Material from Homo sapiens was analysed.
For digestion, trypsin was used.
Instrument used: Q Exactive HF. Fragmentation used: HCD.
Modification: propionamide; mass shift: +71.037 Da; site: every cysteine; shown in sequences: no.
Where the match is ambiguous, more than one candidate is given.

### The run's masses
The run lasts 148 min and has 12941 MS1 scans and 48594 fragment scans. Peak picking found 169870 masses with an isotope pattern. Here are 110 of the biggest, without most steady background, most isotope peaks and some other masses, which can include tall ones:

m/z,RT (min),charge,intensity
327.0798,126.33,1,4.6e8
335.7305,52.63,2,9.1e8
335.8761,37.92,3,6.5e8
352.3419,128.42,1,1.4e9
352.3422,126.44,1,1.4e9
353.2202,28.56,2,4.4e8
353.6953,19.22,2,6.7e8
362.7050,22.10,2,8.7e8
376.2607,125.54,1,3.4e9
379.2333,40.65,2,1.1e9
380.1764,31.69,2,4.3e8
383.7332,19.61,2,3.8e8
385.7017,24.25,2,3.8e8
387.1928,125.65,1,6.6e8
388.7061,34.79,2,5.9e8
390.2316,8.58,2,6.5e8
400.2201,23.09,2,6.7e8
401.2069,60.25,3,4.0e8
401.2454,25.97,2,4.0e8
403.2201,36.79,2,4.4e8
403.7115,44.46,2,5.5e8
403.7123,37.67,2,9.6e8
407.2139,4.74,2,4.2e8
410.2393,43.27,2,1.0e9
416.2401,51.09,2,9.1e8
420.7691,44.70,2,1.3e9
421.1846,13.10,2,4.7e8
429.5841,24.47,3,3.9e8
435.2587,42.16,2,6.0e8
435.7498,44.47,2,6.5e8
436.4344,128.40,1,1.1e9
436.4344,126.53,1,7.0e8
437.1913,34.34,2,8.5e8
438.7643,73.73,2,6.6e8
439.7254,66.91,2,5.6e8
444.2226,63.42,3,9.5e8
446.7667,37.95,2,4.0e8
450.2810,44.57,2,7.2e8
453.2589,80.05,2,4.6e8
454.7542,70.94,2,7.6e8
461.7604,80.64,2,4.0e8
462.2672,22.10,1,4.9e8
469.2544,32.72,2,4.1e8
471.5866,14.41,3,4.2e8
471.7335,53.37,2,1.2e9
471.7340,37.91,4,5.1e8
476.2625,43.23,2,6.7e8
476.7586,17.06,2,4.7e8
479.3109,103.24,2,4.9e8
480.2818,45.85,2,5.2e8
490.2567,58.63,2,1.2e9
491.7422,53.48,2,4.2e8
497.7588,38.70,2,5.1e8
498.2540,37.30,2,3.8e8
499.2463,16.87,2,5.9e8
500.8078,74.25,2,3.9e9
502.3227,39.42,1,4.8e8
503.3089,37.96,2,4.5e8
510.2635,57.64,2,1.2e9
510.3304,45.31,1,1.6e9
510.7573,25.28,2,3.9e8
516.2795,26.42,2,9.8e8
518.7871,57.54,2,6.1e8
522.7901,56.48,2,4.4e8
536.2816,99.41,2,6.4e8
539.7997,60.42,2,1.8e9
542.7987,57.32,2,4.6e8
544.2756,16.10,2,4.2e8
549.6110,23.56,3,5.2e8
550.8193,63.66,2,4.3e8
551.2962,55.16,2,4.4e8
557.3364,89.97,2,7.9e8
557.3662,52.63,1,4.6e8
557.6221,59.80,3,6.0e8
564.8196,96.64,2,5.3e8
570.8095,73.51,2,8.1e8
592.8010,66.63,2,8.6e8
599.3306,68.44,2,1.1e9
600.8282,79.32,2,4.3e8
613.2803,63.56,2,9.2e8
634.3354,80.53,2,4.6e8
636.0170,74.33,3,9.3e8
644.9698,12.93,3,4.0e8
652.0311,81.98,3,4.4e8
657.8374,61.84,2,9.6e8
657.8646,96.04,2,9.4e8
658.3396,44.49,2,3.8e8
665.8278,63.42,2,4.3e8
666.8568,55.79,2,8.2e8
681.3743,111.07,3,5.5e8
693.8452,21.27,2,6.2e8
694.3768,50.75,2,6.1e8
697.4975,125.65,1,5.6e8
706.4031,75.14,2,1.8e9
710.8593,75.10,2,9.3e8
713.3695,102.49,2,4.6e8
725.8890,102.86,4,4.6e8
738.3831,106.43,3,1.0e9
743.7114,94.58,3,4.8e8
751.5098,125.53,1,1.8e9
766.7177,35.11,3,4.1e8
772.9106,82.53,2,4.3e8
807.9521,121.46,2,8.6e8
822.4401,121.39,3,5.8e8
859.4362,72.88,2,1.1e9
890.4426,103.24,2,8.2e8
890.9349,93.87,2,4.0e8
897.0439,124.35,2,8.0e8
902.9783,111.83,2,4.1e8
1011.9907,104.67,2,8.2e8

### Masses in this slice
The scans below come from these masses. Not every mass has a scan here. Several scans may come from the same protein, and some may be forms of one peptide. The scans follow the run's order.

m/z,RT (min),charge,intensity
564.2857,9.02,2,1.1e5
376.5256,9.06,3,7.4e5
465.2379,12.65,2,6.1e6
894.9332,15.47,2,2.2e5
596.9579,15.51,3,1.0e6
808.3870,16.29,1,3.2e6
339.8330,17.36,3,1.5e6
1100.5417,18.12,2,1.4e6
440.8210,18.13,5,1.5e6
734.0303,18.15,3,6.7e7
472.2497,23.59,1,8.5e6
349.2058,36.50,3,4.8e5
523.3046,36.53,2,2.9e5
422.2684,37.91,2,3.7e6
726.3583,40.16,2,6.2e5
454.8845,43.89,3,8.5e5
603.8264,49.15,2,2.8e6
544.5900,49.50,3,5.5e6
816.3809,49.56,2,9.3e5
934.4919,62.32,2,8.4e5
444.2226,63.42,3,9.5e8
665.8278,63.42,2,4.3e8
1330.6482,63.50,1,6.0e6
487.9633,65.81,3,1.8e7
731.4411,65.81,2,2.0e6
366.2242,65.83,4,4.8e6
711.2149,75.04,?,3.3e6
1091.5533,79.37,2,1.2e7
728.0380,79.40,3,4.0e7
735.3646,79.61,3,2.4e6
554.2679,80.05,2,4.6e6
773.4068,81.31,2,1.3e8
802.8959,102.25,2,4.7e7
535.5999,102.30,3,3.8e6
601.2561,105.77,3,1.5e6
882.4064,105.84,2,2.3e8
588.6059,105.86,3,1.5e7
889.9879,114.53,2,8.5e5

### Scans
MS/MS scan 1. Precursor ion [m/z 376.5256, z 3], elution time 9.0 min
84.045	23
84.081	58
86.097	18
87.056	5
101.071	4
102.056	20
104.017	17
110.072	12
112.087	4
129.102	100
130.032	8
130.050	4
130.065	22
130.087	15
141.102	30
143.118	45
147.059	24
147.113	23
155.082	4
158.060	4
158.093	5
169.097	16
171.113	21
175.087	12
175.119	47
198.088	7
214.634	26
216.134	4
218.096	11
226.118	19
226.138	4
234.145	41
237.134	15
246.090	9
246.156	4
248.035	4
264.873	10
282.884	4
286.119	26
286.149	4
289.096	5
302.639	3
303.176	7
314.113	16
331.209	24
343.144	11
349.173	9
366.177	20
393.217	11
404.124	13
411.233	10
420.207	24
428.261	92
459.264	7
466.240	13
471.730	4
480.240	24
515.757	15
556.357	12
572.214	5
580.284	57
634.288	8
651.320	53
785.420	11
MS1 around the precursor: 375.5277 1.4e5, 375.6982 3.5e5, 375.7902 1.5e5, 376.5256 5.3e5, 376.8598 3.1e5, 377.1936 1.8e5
Best match: PACGGDKPGVR
Posterior probability: 0.99
Competing matches: -
Annotated peaks:
| m/z | ion |
|---|---|
| 84.081 | Imm-K-NH3 |
| 112.087 | Imm-R-NH3 |
| 141.102 | a2 |
| 158.093 | y1-NH3 |
| 169.097 | b2 |
| 175.119 | y1 |
| 214.634 | y4++ |
| 289.096 | internal CGG |
| 331.209 | y3 |
| 343.144 | b3 |
| 393.217 | y8++ |
| 404.124 | internal CGGD |
| 411.233 | y4-NH3 |
| 428.261 | y4 |
| 471.730 | y9-NH3++ |
| 480.240 | y9++ |
| 515.757 | y10++ |
| 556.357 | y5 |
| 572.214 | b6 |
| 785.420 | y8 |

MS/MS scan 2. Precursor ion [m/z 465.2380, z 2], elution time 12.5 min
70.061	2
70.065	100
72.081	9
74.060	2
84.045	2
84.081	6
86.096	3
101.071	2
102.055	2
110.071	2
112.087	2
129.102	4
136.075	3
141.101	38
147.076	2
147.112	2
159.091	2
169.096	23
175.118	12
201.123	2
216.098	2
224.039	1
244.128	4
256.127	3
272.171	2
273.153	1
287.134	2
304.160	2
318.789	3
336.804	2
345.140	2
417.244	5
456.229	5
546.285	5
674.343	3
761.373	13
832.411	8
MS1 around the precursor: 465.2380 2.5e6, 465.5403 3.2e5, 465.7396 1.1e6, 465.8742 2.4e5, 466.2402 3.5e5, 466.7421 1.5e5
Best match: PASQEIER
Posterior probability: 0.99
Competing matches: -
Annotated peaks:
| m/z | ion |
|---|---|
| 70.065 | Imm-P |
| 84.045 | Imm-E-H2O |
| 86.096 | Imm-L/I |
| 101.071 | Imm-Q |
| 102.055 | Imm-E |
| 112.087 | Imm-R-NH3 |
| 141.101 | a2 |
| 169.096 | b2 |
| 175.118 | y1 |
| 216.098 | internal SQ |
| 256.127 | b3 |
| 287.134 | y2-NH3 |
| 304.160 | y2 |
| 345.140 | internal SQE |
| 417.244 | y3 |
| 456.229 | prec-H2O++ |
| 546.285 | y4 |
| 674.343 | y5 |
| 761.373 | y6 |
| 832.411 | y7 |

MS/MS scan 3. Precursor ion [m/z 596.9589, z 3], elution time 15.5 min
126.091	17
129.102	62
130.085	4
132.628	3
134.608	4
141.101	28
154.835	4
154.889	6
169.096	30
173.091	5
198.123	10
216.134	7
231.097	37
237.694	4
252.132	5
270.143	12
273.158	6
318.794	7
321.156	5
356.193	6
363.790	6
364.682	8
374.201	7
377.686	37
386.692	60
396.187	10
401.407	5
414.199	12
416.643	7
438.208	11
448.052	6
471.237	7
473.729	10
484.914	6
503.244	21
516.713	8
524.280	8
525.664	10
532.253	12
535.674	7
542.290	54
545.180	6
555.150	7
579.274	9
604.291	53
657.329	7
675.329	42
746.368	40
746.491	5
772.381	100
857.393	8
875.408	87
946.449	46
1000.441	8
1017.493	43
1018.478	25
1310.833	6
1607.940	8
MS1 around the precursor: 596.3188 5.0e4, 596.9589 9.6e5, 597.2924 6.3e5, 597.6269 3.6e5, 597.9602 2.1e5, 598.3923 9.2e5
Best match: KGEGTTTAEAAPATGSKPD
Posterior probability: 0.90
Competing matches: -
Annotated peaks:
| m/z | ion |
|---|---|
| 169.096 | b2-NH3 |
| 173.091 | internal TA |
| 198.123 | internal SK-H2O |
| 216.134 | internal SK |
| 231.097 | y2 |
| 252.132 | internal PAT-H2O |
| 270.143 | internal PAT |
| 273.158 | internal GSK |
| 364.682 | b8-H2O++ |
| 374.201 | internal TGSK |
| 377.686 | y8-H2O++ |
| 386.692 | y8++ |
| 414.199 | internal PATGS |
| 438.208 | b9++ |
| 473.729 | b10++ |
| 503.244 | y5 |
| 542.290 | internal PATGSK |
| 604.291 | y6 |
| 675.329 | b7 |
| 746.368 | b8 |
| 772.381 | y8 |
| 857.393 | b9-H2O |
| 875.408 | b9 |
| 946.449 | b10 |
| 1017.493 | b11 |

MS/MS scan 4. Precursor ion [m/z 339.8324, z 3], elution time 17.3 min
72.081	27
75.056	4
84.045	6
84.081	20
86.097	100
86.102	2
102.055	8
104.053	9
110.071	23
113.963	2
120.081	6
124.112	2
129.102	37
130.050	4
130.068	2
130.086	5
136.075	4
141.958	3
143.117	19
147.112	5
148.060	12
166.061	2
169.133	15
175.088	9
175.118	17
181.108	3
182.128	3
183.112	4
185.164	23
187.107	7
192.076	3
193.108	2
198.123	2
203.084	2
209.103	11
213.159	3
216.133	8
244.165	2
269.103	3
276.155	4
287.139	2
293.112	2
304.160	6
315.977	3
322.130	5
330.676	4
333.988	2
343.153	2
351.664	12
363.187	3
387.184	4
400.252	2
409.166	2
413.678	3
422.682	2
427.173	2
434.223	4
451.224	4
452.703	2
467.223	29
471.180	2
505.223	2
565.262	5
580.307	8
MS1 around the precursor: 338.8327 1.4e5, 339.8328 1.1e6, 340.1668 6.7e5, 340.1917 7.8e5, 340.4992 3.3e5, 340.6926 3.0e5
Best match: LMAHMASKE
Posterior probability: 0.99
Competing matches: -
Annotated peaks:
| m/z | ion |
|---|---|
| 84.045 | Imm-E-H2O |
| 84.081 | Imm-K-NH3 |
| 86.097 | Imm-L/I |
| 102.055 | Imm-E |
| 104.053 | Imm-M |
| 110.071 | Imm-H |
| 130.050 | y1-H2O |
| 130.068 | y2-NH3++ |
| 148.060 | y1 |
| 209.103 | y4-NH3++ |
| 276.155 | y2 |
| 343.153 | y6-NH3++ |
| 351.664 | y6++ |
| 363.187 | y3 |
| 387.184 | y7++ |
| 427.173 | internal HMAS |
| 434.223 | y4 |
| 452.703 | y8++ |
| 471.180 | internal MAHM |
| 565.262 | y5 |

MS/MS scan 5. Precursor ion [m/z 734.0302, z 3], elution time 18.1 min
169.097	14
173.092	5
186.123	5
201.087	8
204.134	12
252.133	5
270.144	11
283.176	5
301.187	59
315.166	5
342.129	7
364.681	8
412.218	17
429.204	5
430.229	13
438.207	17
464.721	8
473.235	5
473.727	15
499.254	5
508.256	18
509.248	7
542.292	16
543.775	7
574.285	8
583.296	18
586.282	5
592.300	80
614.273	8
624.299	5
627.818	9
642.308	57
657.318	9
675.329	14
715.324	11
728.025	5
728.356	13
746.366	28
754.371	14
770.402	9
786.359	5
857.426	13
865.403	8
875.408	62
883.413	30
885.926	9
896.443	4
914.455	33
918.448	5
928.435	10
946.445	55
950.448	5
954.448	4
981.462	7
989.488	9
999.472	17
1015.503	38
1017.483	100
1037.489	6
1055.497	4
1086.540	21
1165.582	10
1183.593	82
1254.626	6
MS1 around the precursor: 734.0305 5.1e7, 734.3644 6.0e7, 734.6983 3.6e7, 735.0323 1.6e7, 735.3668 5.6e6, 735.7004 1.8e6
Relative to scan 3, the neutral mass is about 411.21 Da heavier. The peaks in common include scan 3's b7, b8, b9, b9++, b10, b10++ and b11. Shifted by that mass, divided by the ion's charge: scan 3's y2 to 642.308 (y6 here), y5 to 914.455 (y9 here), y6 to 1015.503 (y10 here), y8 to 1183.593 (y12 here), y8++ to 592.300 (y12++ here).
Best match: KGEGTTTAEAAPATGSKPDEPGK
Posterior probability: 0.99
Competing matches: -
Annotated peaks:
| m/z | ion |
|---|---|
| 169.097 | b2-NH3 |
| 173.092 | internal TA |
| 186.123 | b2 |
| 201.087 | internal AE |
| 204.134 | y2 |
| 252.133 | internal PAT-H2O |
| 270.144 | internal PAT |
| 283.176 | y3-H2O |
| 301.187 | y3 |
| 315.166 | b3 |
| 342.129 | internal PDE |
| 364.681 | b8-H2O++ |
| 412.218 | y4-H2O |
| 429.204 | b9-H2O++ |
| 430.229 | y4 |
| 438.207 | b9++ |
| 464.721 | b10-H2O++ |
| 473.235 | b5 |
| 473.727 | b10++ |
| 499.254 | y10-H2O++ |
| 508.256 | y10++ |
| 509.248 | b11++ |
| 542.292 | internal PATGSK |
| 543.775 | y11++ |
| 574.285 | b6 |
| 583.296 | y12-H2O++ |
| 592.300 | y12++ |
| 624.299 | y6-H2O |
| 627.818 | y13++ |
| 642.308 | y6 |
| 657.318 | b7-H2O |
| 675.329 | b7 |
| 728.025 | prec-H2O+++ |
| 728.356 | prec-NH3+++ |
| 746.366 | b8 |
| 754.371 | y16-H2O++ |
| 770.402 | y7 |
| 857.426 | y8 |
| 875.408 | b9 |
| 885.926 | b19++ |
| 896.443 | y9-H2O |
| 914.455 | y9 |
| 918.448 | a10 |
| 928.435 | b10-H2O |
| 946.445 | b10 |
| 950.448 | b20++ |
| 989.488 | a11 |
| 999.472 | b11-H2O |
| 1015.503 | y10 |
| 1017.483 | b11 |
| 1086.540 | y11 |
| 1165.582 | y12-H2O |
| 1183.593 | y12 |
| 1254.626 | y13 |

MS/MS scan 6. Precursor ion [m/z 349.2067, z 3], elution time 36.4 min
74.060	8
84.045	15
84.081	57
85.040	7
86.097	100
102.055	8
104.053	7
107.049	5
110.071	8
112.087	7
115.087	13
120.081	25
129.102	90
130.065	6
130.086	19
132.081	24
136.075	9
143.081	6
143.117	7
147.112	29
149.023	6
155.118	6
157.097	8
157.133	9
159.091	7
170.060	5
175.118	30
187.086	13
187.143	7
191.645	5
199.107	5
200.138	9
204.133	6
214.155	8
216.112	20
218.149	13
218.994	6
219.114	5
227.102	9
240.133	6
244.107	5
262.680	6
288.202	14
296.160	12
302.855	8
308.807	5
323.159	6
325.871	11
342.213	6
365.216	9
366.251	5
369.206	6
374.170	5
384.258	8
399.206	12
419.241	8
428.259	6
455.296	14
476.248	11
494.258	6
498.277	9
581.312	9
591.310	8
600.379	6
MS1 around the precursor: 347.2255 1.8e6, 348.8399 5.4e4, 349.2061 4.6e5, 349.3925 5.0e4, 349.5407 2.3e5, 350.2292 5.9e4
Best match: AAKLAPEFAK
Posterior probability: 0.99
Competing matches: -
Annotated peaks:
| m/z | ion |
|---|---|
| 74.060 | y1++ |
| 84.045 | Imm-E-H2O |
| 84.081 | Imm-K-NH3 |
| 86.097 | Imm-L/I |
| 102.055 | Imm-E |
| 115.087 | a2 |
| 120.081 | Imm-F |
| 129.102 | y1-H2O |
| 130.086 | y1-NH3 |
| 143.081 | b2 |
| 147.112 | y1 |
| 200.138 | y2-H2O |
| 218.149 | y2 |
| 296.160 | y5++ |
| 365.216 | y3 |
| 366.251 | b4-H2O |
| 374.170 | internal PEF |
| 384.258 | b4 |
| 455.296 | b5 |
| 476.248 | y4-H2O |
| 494.258 | y4 |
| 591.310 | y5 |

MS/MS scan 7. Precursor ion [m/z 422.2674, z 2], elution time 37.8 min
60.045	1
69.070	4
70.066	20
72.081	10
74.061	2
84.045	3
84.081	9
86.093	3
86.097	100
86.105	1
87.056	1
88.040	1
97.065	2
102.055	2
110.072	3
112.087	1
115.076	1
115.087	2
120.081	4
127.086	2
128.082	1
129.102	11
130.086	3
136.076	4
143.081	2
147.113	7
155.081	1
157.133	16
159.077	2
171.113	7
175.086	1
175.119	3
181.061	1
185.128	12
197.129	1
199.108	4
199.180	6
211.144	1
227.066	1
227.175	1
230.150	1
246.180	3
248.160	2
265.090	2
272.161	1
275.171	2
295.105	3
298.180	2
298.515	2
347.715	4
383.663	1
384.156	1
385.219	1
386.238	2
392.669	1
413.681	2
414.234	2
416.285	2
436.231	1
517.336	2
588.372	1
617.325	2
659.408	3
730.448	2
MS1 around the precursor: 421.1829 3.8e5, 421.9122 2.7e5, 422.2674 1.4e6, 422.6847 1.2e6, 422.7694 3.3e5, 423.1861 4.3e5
Best match: IAAATGLVK
Posterior probability: 0.95
Competing matches: -
Annotated peaks:
| m/z | ion |
|---|---|
| 72.081 | Imm-V |
| 74.061 | Imm-T |
| 84.081 | Imm-K-NH3 |
| 86.097 | Imm-L/I |
| 115.087 | internal AA-CO |
| 129.102 | y1-H2O |
| 130.086 | y1-NH3 |
| 143.081 | internal AA |
| 147.113 | y1 |
| 157.133 | a2 |
| 159.077 | internal TG |
| 171.113 | internal GL |
| 185.128 | b2 |
| 246.180 | y2 |
| 272.161 | internal TGL |
| 416.285 | y4 |
| 517.336 | y5 |
| 588.372 | y6 |
| 659.408 | y7 |
| 730.448 | y8 |

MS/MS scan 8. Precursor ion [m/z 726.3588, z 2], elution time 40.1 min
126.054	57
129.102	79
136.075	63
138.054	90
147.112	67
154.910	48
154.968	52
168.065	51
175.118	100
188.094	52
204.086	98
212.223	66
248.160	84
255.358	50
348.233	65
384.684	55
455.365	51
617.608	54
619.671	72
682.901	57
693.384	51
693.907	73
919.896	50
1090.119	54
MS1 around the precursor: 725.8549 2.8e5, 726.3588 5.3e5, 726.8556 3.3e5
Best match: not identified

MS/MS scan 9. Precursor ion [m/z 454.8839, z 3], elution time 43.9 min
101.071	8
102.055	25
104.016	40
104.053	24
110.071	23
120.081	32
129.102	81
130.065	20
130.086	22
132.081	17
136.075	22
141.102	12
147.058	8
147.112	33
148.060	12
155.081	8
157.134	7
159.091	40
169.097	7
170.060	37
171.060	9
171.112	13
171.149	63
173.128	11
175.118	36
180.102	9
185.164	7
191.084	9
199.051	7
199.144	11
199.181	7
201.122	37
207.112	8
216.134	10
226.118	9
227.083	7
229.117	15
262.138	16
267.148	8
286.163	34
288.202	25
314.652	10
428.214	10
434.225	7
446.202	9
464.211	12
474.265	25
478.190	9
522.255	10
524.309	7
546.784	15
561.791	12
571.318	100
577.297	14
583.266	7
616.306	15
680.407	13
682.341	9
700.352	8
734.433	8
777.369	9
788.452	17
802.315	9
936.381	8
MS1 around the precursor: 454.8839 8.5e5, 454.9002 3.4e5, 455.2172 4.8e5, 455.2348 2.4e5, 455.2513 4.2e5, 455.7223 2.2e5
Best match: none found

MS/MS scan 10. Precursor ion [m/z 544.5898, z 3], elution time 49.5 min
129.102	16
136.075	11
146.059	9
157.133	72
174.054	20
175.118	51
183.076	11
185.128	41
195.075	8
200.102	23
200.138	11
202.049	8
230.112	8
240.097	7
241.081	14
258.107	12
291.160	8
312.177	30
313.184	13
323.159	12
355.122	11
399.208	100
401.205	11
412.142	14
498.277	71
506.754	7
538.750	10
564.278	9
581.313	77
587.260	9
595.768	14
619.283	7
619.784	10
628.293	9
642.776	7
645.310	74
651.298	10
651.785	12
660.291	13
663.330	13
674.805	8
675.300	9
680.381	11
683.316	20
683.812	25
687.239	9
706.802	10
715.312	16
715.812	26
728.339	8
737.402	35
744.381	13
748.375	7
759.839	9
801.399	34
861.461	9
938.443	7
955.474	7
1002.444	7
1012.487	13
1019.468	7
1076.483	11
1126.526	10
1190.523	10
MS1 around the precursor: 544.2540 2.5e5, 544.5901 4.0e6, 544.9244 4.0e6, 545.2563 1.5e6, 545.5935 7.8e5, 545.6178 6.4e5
Best match: LAQENGW[Dioxidation]GVM[Oxidation]VSHR
Posterior probability: 0.90
Competing matches: -
Annotated peaks:
| m/z | ion |
|---|---|
| 157.133 | a2 |
| 175.118 | y1 |
| 185.128 | b2 |
| 200.102 | internal AQ |
| 230.112 | internal QE-CO |
| 240.097 | internal QE-H2O |
| 258.107 | internal QE |
| 291.160 | y5-CH4SO++ |
| 312.177 | y2 |
| 313.184 | b3 |
| 323.159 | y5++ |
| 399.208 | y3 |
| 401.205 | y7++ |
| 498.277 | y4 |
| 538.750 | y9++ |
| 581.313 | y5-CH4SO |
| 587.260 | y10-NH3++ |
| 595.768 | y10++ |
| 628.293 | y11-CH4SO++ |
| 645.310 | y5 |
| 660.291 | y11++ |
| 680.381 | y6-CH4SO |
| 715.312 | y12-H2O++ |
| 715.812 | y12-NH3++ |
| 737.402 | y7-CH4SO |
| 744.381 | y6 |
| 759.839 | y13++ |
| 801.399 | y7 |
| 955.474 | y8-CH4SO |
| 1002.444 | y8-NH3 |
| 1012.487 | y9-CH4SO |
| 1019.468 | y8 |
| 1076.483 | y9 |
| 1190.523 | y10 |

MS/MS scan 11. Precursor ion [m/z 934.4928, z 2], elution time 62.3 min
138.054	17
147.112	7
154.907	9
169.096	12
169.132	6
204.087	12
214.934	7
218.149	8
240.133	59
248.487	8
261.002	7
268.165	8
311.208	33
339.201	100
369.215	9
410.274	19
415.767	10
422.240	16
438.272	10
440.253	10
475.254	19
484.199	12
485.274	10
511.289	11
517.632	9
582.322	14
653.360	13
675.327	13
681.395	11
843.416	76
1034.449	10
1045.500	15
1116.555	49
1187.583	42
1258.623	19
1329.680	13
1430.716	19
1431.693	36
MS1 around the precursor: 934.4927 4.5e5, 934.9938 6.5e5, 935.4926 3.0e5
Best match: VPAAVTAAAATTPAAEDAAAK
Posterior probability: 0.99
Competing matches: -
Annotated peaks:
| m/z | ion |
|---|---|
| 147.112 | y1 |
| 169.096 | internal PA |
| 169.132 | a2 |
| 218.149 | y2 |
| 240.133 | internal PAA |
| 268.165 | b3 |
| 311.208 | a4 |
| 339.201 | b4 |
| 410.274 | a5 |
| 438.272 | b5 |
| 475.254 | y5 |
| 484.199 | internal PAAED |
| 511.289 | internal PAAVTA |
| 675.327 | y7 |
| 681.395 | b8 |
| 843.416 | y9 |
| 1045.500 | y11 |
| 1116.555 | y12 |
| 1187.583 | y13 |
| 1258.623 | y14 |
| 1329.680 | y15 |
| 1430.716 | y16 |

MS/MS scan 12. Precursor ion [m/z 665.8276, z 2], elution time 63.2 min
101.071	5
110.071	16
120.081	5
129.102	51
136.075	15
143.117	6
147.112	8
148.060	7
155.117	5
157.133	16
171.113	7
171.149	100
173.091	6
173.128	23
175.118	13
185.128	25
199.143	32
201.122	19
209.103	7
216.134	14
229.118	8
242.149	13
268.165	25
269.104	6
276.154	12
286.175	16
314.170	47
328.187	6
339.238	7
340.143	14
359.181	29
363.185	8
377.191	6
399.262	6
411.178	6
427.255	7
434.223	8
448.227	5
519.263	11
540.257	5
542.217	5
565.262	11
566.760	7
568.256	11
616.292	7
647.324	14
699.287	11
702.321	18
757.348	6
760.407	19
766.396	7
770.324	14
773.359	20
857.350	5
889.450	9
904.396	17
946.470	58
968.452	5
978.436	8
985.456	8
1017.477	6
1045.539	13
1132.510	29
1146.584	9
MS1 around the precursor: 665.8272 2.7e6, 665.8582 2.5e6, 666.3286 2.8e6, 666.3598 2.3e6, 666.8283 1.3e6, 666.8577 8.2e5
Relative to scan 4, the neutral mass is about 313.17 Da heavier. The peaks in common include scan 4's y1, y2, y3, y4 and y5.
Best match: VVDLMAHMASKE
Posterior probability: 0.99
Competing matches: -
Annotated peaks:
| m/z | ion |
|---|---|
| 110.071 | Imm-H |
| 148.060 | y1 |
| 171.149 | a2 |
| 199.143 | b2 |
| 201.122 | internal DL-CO |
| 209.103 | internal AH |
| 216.134 | internal SK |
| 229.118 | internal DL |
| 269.104 | internal HM |
| 276.154 | y2 |
| 286.175 | a3 |
| 314.170 | b3 |
| 328.187 | internal VDL |
| 340.143 | internal MAH |
| 363.185 | y3 |
| 411.178 | internal AHMA |
| 427.255 | b4 |
| 434.223 | y4 |
| 565.262 | y5 |
| 566.760 | y10++ |
| 616.292 | y11++ |
| 702.321 | y6 |
| 766.396 | b7 |
| 773.359 | y7 |
| 904.396 | y8 |
| 1017.477 | y9 |
| 1132.510 | y10 |

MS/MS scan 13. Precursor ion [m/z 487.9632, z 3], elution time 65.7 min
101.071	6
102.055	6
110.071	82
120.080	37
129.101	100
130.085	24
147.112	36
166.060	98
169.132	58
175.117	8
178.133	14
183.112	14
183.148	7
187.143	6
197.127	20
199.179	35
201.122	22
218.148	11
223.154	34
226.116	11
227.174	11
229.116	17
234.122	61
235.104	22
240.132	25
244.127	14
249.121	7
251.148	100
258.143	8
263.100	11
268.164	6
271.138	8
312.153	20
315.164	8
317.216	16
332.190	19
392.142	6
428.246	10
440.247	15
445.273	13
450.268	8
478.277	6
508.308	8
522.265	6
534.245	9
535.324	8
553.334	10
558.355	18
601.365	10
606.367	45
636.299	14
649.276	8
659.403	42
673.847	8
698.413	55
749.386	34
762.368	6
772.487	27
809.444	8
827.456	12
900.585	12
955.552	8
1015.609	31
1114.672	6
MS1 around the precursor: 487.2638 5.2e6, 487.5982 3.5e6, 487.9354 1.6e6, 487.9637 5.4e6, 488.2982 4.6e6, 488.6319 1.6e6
Best match: IHPVDKLTIQGLK
Posterior probability: 0.99
Competing matches: -
Annotated peaks:
| m/z | ion |
|---|---|
| 101.071 | Imm-Q |
| 110.071 | Imm-H |
| 129.101 | y1-H2O |
| 130.085 | y1-NH3 |
| 147.112 | y1 |
| 223.154 | a2 |
| 251.148 | b2 |
| 312.153 | internal PVD |
| 317.216 | y3 |
| 428.246 | y4-NH3 |
| 440.247 | internal PVDK |
| 445.273 | y4 |
| 450.268 | y12+++ |
| 508.308 | y9++ |
| 553.334 | internal PVDKL |
| 558.355 | y5 |
| 606.367 | y11++ |
| 659.403 | y6 |
| 772.487 | y7 |
| 900.585 | y8 |
| 1015.609 | y9 |
| 1114.672 | y10 |

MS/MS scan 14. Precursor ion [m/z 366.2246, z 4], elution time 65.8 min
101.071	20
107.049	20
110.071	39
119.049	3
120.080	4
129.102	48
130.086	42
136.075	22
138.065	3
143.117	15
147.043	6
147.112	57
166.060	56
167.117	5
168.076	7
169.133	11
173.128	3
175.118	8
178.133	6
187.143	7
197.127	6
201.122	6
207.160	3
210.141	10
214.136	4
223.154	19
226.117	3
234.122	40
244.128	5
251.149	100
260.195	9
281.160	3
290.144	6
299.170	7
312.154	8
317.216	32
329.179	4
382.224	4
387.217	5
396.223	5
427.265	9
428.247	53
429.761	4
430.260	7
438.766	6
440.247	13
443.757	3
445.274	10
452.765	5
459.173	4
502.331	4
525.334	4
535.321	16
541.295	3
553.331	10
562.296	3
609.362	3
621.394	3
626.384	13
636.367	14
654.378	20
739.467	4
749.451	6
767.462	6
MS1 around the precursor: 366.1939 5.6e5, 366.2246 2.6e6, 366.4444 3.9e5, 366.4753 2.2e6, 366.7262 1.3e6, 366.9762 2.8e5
The same neutral mass as scan 13, in a different charge state and at about the same time. Shared peaks include scan 13's b2, y1, y3 and y4.
Best match: IHPVDKLTIQGLK
Posterior probability: 0.99
Competing matches: -
Annotated peaks:
| m/z | ion |
|---|---|
| 101.071 | Imm-Q |
| 110.071 | Imm-H |
| 129.102 | y1-H2O |
| 130.086 | y1-NH3 |
| 147.112 | y1 |
| 169.133 | internal PV-CO |
| 197.127 | internal PV |
| 223.154 | a2 |
| 244.128 | internal DK |
| 251.149 | b2 |
| 260.195 | y2 |
| 299.170 | internal IQG |
| 312.154 | internal PVD |
| 317.216 | y3 |
| 427.265 | y4-H2O |
| 428.247 | y4-NH3 |
| 440.247 | internal PVDK |
| 443.757 | b8-H2O++ |
| 445.274 | y4 |
| 452.765 | b8++ |
| 553.331 | internal PVDKL |
| 562.296 | b5 |
| 654.378 | internal PVDKLT |

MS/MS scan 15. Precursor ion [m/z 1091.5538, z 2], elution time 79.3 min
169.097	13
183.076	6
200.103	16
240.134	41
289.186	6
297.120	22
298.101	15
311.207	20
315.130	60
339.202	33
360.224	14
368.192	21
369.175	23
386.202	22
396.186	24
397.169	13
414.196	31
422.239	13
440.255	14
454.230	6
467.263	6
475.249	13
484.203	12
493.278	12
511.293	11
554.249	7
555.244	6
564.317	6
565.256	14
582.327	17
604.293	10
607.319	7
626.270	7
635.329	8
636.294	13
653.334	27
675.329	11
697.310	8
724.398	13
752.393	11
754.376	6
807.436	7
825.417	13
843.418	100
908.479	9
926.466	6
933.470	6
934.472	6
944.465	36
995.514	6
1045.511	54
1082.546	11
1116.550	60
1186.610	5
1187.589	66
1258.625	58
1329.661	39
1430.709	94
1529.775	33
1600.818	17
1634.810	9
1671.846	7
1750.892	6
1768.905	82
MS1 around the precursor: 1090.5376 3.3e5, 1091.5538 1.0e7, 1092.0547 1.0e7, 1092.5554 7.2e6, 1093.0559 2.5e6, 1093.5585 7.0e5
Relative to scan 11, the neutral mass is about 314.12 Da heavier. The peaks in common include scan 11's y7, y9, y11, y12, y13, y14, y15 and y16. Moved by the same mass: that scan's b5 to 752.393 (b8 here), b8 to 995.514 (b11 here).
Best match: QADVPAAVTAAAATTPAAEDAAAK
Posterior probability: 0.99
Competing matches: -
Annotated peaks:
| m/z | ion |
|---|---|
| 169.097 | internal PA |
| 183.076 | b2-NH3 |
| 200.103 | b2 |
| 240.134 | internal PAA |
| 289.186 | y3 |
| 297.120 | b3-H2O |
| 298.101 | b3-NH3 |
| 315.130 | b3 |
| 339.202 | internal VPAA |
| 360.224 | y4 |
| 369.175 | internal PAAE |
| 386.202 | a4 |
| 396.186 | b4-H2O |
| 397.169 | b4-NH3 |
| 414.196 | b4 |
| 475.249 | y5 |
| 484.203 | internal PAAED |
| 555.244 | internal PAAEDA |
| 565.256 | b6-NH3 |
| 604.293 | y6 |
| 636.294 | b7-NH3 |
| 675.329 | y7 |
| 724.398 | a8 |
| 752.393 | b8 |
| 843.418 | y9 |
| 944.465 | y10 |
| 995.514 | b11 |
| 1045.511 | y11 |
| 1082.546 | prec-H2O++ |
| 1116.550 | y12 |
| 1187.589 | y13 |
| 1258.625 | y14 |
| 1329.661 | y15 |
| 1430.709 | y16 |
| 1529.775 | y17 |
| 1600.818 | y18 |
| 1671.846 | y19 |
| 1750.892 | y20-H2O |
| 1768.905 | y20 |

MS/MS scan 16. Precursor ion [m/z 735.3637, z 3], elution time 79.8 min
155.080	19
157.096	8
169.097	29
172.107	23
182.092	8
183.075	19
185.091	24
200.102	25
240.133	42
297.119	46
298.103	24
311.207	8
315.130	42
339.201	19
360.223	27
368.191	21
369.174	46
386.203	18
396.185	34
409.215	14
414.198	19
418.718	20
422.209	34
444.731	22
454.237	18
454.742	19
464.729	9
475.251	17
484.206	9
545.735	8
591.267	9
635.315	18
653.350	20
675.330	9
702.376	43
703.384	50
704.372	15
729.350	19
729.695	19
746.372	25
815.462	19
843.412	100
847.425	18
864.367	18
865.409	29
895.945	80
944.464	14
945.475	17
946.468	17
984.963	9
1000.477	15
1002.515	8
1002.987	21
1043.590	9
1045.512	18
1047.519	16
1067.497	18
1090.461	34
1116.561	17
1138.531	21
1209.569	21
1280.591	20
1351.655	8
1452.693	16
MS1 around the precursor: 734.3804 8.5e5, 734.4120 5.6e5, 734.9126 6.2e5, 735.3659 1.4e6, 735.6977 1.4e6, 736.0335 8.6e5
Best match: no confident match

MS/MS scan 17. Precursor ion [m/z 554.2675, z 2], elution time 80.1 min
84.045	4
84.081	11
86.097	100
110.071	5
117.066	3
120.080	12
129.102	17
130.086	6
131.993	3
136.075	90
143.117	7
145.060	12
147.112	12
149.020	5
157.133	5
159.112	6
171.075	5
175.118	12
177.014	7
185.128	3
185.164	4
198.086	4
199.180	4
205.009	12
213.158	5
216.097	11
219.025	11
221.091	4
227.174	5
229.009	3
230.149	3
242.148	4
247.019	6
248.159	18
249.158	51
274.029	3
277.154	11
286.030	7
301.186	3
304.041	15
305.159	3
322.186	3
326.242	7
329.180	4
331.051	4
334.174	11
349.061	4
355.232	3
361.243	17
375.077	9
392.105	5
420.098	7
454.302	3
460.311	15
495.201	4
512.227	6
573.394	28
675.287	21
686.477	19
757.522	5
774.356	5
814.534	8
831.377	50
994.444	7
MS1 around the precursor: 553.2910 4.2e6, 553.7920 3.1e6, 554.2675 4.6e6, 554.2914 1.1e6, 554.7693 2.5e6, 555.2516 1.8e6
Best match: LYGVYCYR
Posterior probability: 0.99
Competing matches: -
Annotated peaks:
| m/z | ion |
|---|---|
| 86.097 | Imm-L/I |
| 136.075 | Imm-Y |
| 175.118 | y1 |
| 221.091 | internal YG |
| 249.158 | a2 |
| 277.154 | b2 |
| 334.174 | b3 |
| 495.201 | y3-NH3 |
| 512.227 | y3 |
| 675.287 | y4 |
| 774.356 | y5 |
| 831.377 | y6 |
| 994.444 | y7 |

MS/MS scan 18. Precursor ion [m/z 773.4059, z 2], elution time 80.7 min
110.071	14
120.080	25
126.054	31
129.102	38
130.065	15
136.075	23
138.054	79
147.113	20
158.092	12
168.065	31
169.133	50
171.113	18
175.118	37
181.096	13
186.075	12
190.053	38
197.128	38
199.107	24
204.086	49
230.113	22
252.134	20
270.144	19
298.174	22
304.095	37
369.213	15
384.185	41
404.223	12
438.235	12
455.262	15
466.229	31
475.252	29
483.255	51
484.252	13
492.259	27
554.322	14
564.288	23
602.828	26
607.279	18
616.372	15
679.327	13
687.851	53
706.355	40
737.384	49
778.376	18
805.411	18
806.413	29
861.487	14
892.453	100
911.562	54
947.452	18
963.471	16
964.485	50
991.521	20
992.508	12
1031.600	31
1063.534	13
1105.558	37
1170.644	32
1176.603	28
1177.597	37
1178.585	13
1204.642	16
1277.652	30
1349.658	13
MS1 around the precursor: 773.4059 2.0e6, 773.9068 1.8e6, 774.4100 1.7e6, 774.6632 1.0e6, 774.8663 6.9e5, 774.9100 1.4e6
Best match: no reliable match

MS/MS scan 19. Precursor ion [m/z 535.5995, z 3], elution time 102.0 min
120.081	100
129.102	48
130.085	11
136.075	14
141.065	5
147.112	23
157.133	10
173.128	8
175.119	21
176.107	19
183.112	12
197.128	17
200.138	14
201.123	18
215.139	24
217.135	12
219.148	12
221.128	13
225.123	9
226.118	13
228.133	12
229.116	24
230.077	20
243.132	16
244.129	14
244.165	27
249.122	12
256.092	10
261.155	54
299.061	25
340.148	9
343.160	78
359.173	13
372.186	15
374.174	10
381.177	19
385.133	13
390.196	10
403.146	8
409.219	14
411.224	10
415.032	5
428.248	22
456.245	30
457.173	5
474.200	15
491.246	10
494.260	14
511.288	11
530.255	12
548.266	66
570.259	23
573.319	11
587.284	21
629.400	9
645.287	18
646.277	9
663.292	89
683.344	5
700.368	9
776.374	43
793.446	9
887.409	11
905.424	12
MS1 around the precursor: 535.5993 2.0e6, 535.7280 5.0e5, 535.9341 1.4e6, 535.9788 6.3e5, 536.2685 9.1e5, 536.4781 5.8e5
Best match: LDNLMLELDGTENK
Posterior probability: 0.99
Competing matches: -
Annotated peaks:
| m/z | ion |
|---|---|
| 129.102 | y1-H2O |
| 130.085 | y1-NH3 |
| 147.112 | y1 |
| 200.138 | internal NL-CO |
| 201.123 | a2 |
| 215.139 | internal LE-CO |
| 225.123 | internal LE-H2O |
| 228.133 | internal NL |
| 229.116 | b2 |
| 230.077 | internal DN |
| 243.132 | internal LE |
| 244.129 | y2-NH3 |
| 261.155 | y2 |
| 343.160 | b3 |
| 359.173 | internal NLM |
| 372.186 | y3-H2O |
| 374.174 | internal MLE |
| 390.196 | y3 |
| 403.146 | internal DGTE |
| 428.248 | a4 |
| 456.245 | b4 |
| 474.200 | internal DNLM |
| 491.246 | y4 |
| 530.255 | y5-H2O |
| 548.266 | y5 |
| 570.259 | b5-NH3 |
| 587.284 | b5 |
| 645.287 | y6-H2O |
| 663.292 | y6 |
| 683.344 | b6-NH3 |
| 700.368 | b6 |
| 776.374 | y7 |
| 887.409 | y8-H2O |
| 905.424 | y8 |

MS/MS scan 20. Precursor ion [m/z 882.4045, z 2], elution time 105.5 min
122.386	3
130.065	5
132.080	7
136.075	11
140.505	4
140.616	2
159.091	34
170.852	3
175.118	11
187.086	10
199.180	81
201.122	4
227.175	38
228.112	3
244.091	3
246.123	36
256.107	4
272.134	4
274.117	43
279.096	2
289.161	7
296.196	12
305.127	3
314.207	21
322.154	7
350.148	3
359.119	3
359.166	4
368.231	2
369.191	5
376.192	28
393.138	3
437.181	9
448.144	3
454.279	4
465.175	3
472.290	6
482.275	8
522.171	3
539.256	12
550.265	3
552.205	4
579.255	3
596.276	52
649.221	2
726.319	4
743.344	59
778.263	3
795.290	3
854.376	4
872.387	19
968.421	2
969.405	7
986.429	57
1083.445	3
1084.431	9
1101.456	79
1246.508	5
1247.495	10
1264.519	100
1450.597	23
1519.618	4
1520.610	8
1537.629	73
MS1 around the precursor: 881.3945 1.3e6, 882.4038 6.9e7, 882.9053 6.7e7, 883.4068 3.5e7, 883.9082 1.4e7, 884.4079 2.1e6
Best match: LISWYDNEFGYSNR
Posterior probability: 0.99
Competing matches: -
Annotated peaks:
| m/z | ion |
|---|---|
| 136.075 | Imm-Y |
| 159.091 | Imm-W |
| 175.118 | y1 |
| 199.180 | a2 |
| 201.122 | internal IS |
| 227.175 | b2 |
| 244.091 | internal NE |
| 246.123 | internal SW-CO |
| 256.107 | internal SW-H2O |
| 272.134 | y2-NH3 |
| 274.117 | internal SW |
| 279.096 | internal YD |
| 289.161 | y2 |
| 296.196 | b3-H2O |
| 314.207 | b3 |
| 322.154 | internal WY-CO |
| 350.148 | internal WY |
| 359.119 | internal DNE |
| 359.166 | y3-NH3 |
| 376.192 | y3 |
| 393.138 | internal YDN |
| 437.181 | internal SWY |
| 465.175 | internal WYD |
| 482.275 | b4-H2O |
| 539.256 | y4 |
| 550.265 | internal ISWY |
| 552.205 | internal SWYD |
| 579.255 | y5-NH3 |
| 596.276 | y5 |
| 726.319 | y6-NH3 |
| 743.344 | y6 |
| 854.376 | y7-H2O |
| 872.387 | y7 |
| 968.421 | y8-H2O |
| 969.405 | y8-NH3 |
| 986.429 | y8 |
| 1083.445 | y9-H2O |
| 1084.431 | y9-NH3 |
| 1101.456 | y9 |
| 1246.508 | y10-H2O |
| 1247.495 | y10-NH3 |
| 1264.519 | y10 |
| 1450.597 | y11 |
| 1519.618 | y12-H2O |
| 1520.610 | y12-NH3 |
| 1537.629 | y12 |

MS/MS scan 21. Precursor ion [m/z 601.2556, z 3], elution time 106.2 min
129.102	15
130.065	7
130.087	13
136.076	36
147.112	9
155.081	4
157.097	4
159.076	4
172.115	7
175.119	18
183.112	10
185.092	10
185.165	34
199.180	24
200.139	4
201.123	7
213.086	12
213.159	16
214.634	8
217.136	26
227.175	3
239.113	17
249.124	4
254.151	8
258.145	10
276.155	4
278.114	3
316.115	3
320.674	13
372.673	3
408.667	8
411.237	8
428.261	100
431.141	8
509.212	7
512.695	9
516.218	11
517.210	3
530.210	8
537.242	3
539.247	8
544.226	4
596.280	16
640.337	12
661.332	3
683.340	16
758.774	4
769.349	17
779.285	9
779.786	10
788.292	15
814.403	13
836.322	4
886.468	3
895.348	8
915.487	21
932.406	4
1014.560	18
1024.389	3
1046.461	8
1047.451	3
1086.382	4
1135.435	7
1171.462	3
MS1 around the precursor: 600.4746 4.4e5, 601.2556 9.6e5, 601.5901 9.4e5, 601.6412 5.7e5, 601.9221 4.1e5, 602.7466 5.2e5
Best match: LISWYDNEFGYSNR plus a calcium ion in place of two protons (+37.947 Da), site not determined
Posterior probability: 0.35
Competing matches: -
Annotated peaks:
| m/z | ion |
|---|---|
| 136.076 | Imm-Y |
| 175.119 | y1 |
| 199.180 | a2 |
| 227.175 | b2 |
| 512.695 | y8++ |
| 596.280 | y5 |
| 779.285 | y12-H2O++ |
| 779.786 | y12-NH3++ |
| 788.292 | y12++ |
| 836.322 | y13-NH3++ |
| 1024.389 | y8 |

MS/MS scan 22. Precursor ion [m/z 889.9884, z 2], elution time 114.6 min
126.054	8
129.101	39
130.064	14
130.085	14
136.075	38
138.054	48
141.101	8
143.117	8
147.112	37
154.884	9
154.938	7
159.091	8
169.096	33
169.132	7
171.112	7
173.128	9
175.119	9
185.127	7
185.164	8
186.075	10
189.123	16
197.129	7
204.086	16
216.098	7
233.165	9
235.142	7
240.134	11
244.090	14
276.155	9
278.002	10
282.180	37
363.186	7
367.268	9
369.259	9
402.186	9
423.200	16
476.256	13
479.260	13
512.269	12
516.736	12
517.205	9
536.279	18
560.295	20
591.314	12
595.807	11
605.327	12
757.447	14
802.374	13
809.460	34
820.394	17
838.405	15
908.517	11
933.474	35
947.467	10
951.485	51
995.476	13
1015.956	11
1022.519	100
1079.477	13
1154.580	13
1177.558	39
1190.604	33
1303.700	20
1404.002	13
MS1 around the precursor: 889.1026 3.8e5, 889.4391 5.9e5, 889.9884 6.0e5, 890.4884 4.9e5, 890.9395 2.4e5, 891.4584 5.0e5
Best match: AVDHINSTIAPALISSGL
Posterior probability: 0.99
Competing matches: -
Annotated peaks:
| m/z | ion |
|---|---|
| 143.117 | a2 |
| 171.112 | b2 |
| 189.123 | y2 |
| 240.134 | internal APA |
| 276.155 | y3 |
| 282.180 | internal IAP |
| 363.186 | y4 |
| 423.200 | b4 |
| 476.256 | b9++ |
| 536.279 | b5 |
| 560.295 | b11++ |
| 595.807 | b12++ |
| 757.447 | y8 |
| 820.394 | b8-H2O |
| 838.405 | b8 |
| 933.474 | b9-H2O |
| 951.485 | b9 |
| 1022.519 | b10 |
| 1190.604 | b12 |
| 1303.700 | b13 |

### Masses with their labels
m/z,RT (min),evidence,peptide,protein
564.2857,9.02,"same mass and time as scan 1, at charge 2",PACGGDKPGVR,ACAN
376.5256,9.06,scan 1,PACGGDKPGVR,ACAN
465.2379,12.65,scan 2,PASQEIER,ACO2
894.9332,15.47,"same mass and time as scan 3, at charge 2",KGEGTTTAEAAPATGSKPD,GAP43
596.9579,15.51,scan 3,KGEGTTTAEAAPATGSKPD,GAP43
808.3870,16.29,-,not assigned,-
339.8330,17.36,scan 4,LMAHMASKE,GAPDH
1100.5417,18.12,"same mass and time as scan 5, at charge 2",KGEGTTTAEAAPATGSKPDEPGK,GAP43
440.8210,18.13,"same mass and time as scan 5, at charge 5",KGEGTTTAEAAPATGSKPDEPGK,GAP43
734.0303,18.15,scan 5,KGEGTTTAEAAPATGSKPDEPGK,GAP43
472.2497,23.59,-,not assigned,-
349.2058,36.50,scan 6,AAKLAPEFAK,PRDX6
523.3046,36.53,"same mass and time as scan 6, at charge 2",AAKLAPEFAK,PRDX6
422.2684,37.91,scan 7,IAAATGLVK,SNCB
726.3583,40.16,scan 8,not assigned,-
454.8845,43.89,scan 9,not assigned,-
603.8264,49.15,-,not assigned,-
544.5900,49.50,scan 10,LAQENGW[Dioxidation]GVM[Oxidation]VSHR,ENO2
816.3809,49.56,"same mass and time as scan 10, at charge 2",LAQENGW[Dioxidation]GVM[Oxidation]VSHR,ENO2
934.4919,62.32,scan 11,VPAAVTAAAATTPAAEDAAAK,GAP43
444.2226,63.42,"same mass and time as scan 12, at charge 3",VVDLMAHMASKE,GAPDH
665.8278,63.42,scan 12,VVDLMAHMASKE,GAPDH
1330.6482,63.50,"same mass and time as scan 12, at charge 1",VVDLMAHMASKE,GAPDH
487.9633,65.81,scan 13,IHPVDKLTIQGLK,ACO2
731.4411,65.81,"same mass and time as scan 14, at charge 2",IHPVDKLTIQGLK,ACO2
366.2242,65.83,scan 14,IHPVDKLTIQGLK,ACO2
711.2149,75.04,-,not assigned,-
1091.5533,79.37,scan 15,QADVPAAVTAAAATTPAAEDAAAK,GAP43
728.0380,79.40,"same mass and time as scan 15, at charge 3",QADVPAAVTAAAATTPAAEDAAAK,GAP43
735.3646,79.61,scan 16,not assigned,-
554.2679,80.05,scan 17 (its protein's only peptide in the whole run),LYGVYCYR,HAPLN3 (rests on one peptide)
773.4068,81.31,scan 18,not assigned,-
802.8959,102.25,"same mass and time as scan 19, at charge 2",LDNLMLELDGTENK,ENO2
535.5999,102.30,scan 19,LDNLMLELDGTENK,ENO2
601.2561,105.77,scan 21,LISWYDNEFGYSNR with a calcium ion in place of two protons (+37.947 Da); the site is not settled (only a guess),"GAPDH, if the peptide is right"
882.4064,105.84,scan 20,LISWYDNEFGYSNR,GAPDH
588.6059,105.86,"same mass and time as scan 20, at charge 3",LISWYDNEFGYSNR,GAPDH
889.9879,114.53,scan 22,AVDHINSTIAPALISSGL,ENO2

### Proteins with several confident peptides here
- Scans 2, 13 and 14: 2 peptides of Aconitate hydratase, mitochondrial (ACO2, Q99798). These scans cover residues 77-84 and 718-730 of its 780 residues.
- Scans 3, 5, 11 and 15: 4 peptides of Neuromodulin (GAP43, P17677). These scans cover residues 81-103 and 167-190 of its 238 residues.
- Scans 4, 12 and 20: 3 peptides of Glyceraldehyde-3-phosphate dehydrogenase (GAPDH, P04406). These scans cover residues 310-335 of its 335 residues. Scan 21 may belong here too.
- Scans 10, 19 and 22: 3 peptides of Gamma-enolase (ENO2, P09104). These scans cover residues 65-82, 90-103 and 359-372 of its 434 residues.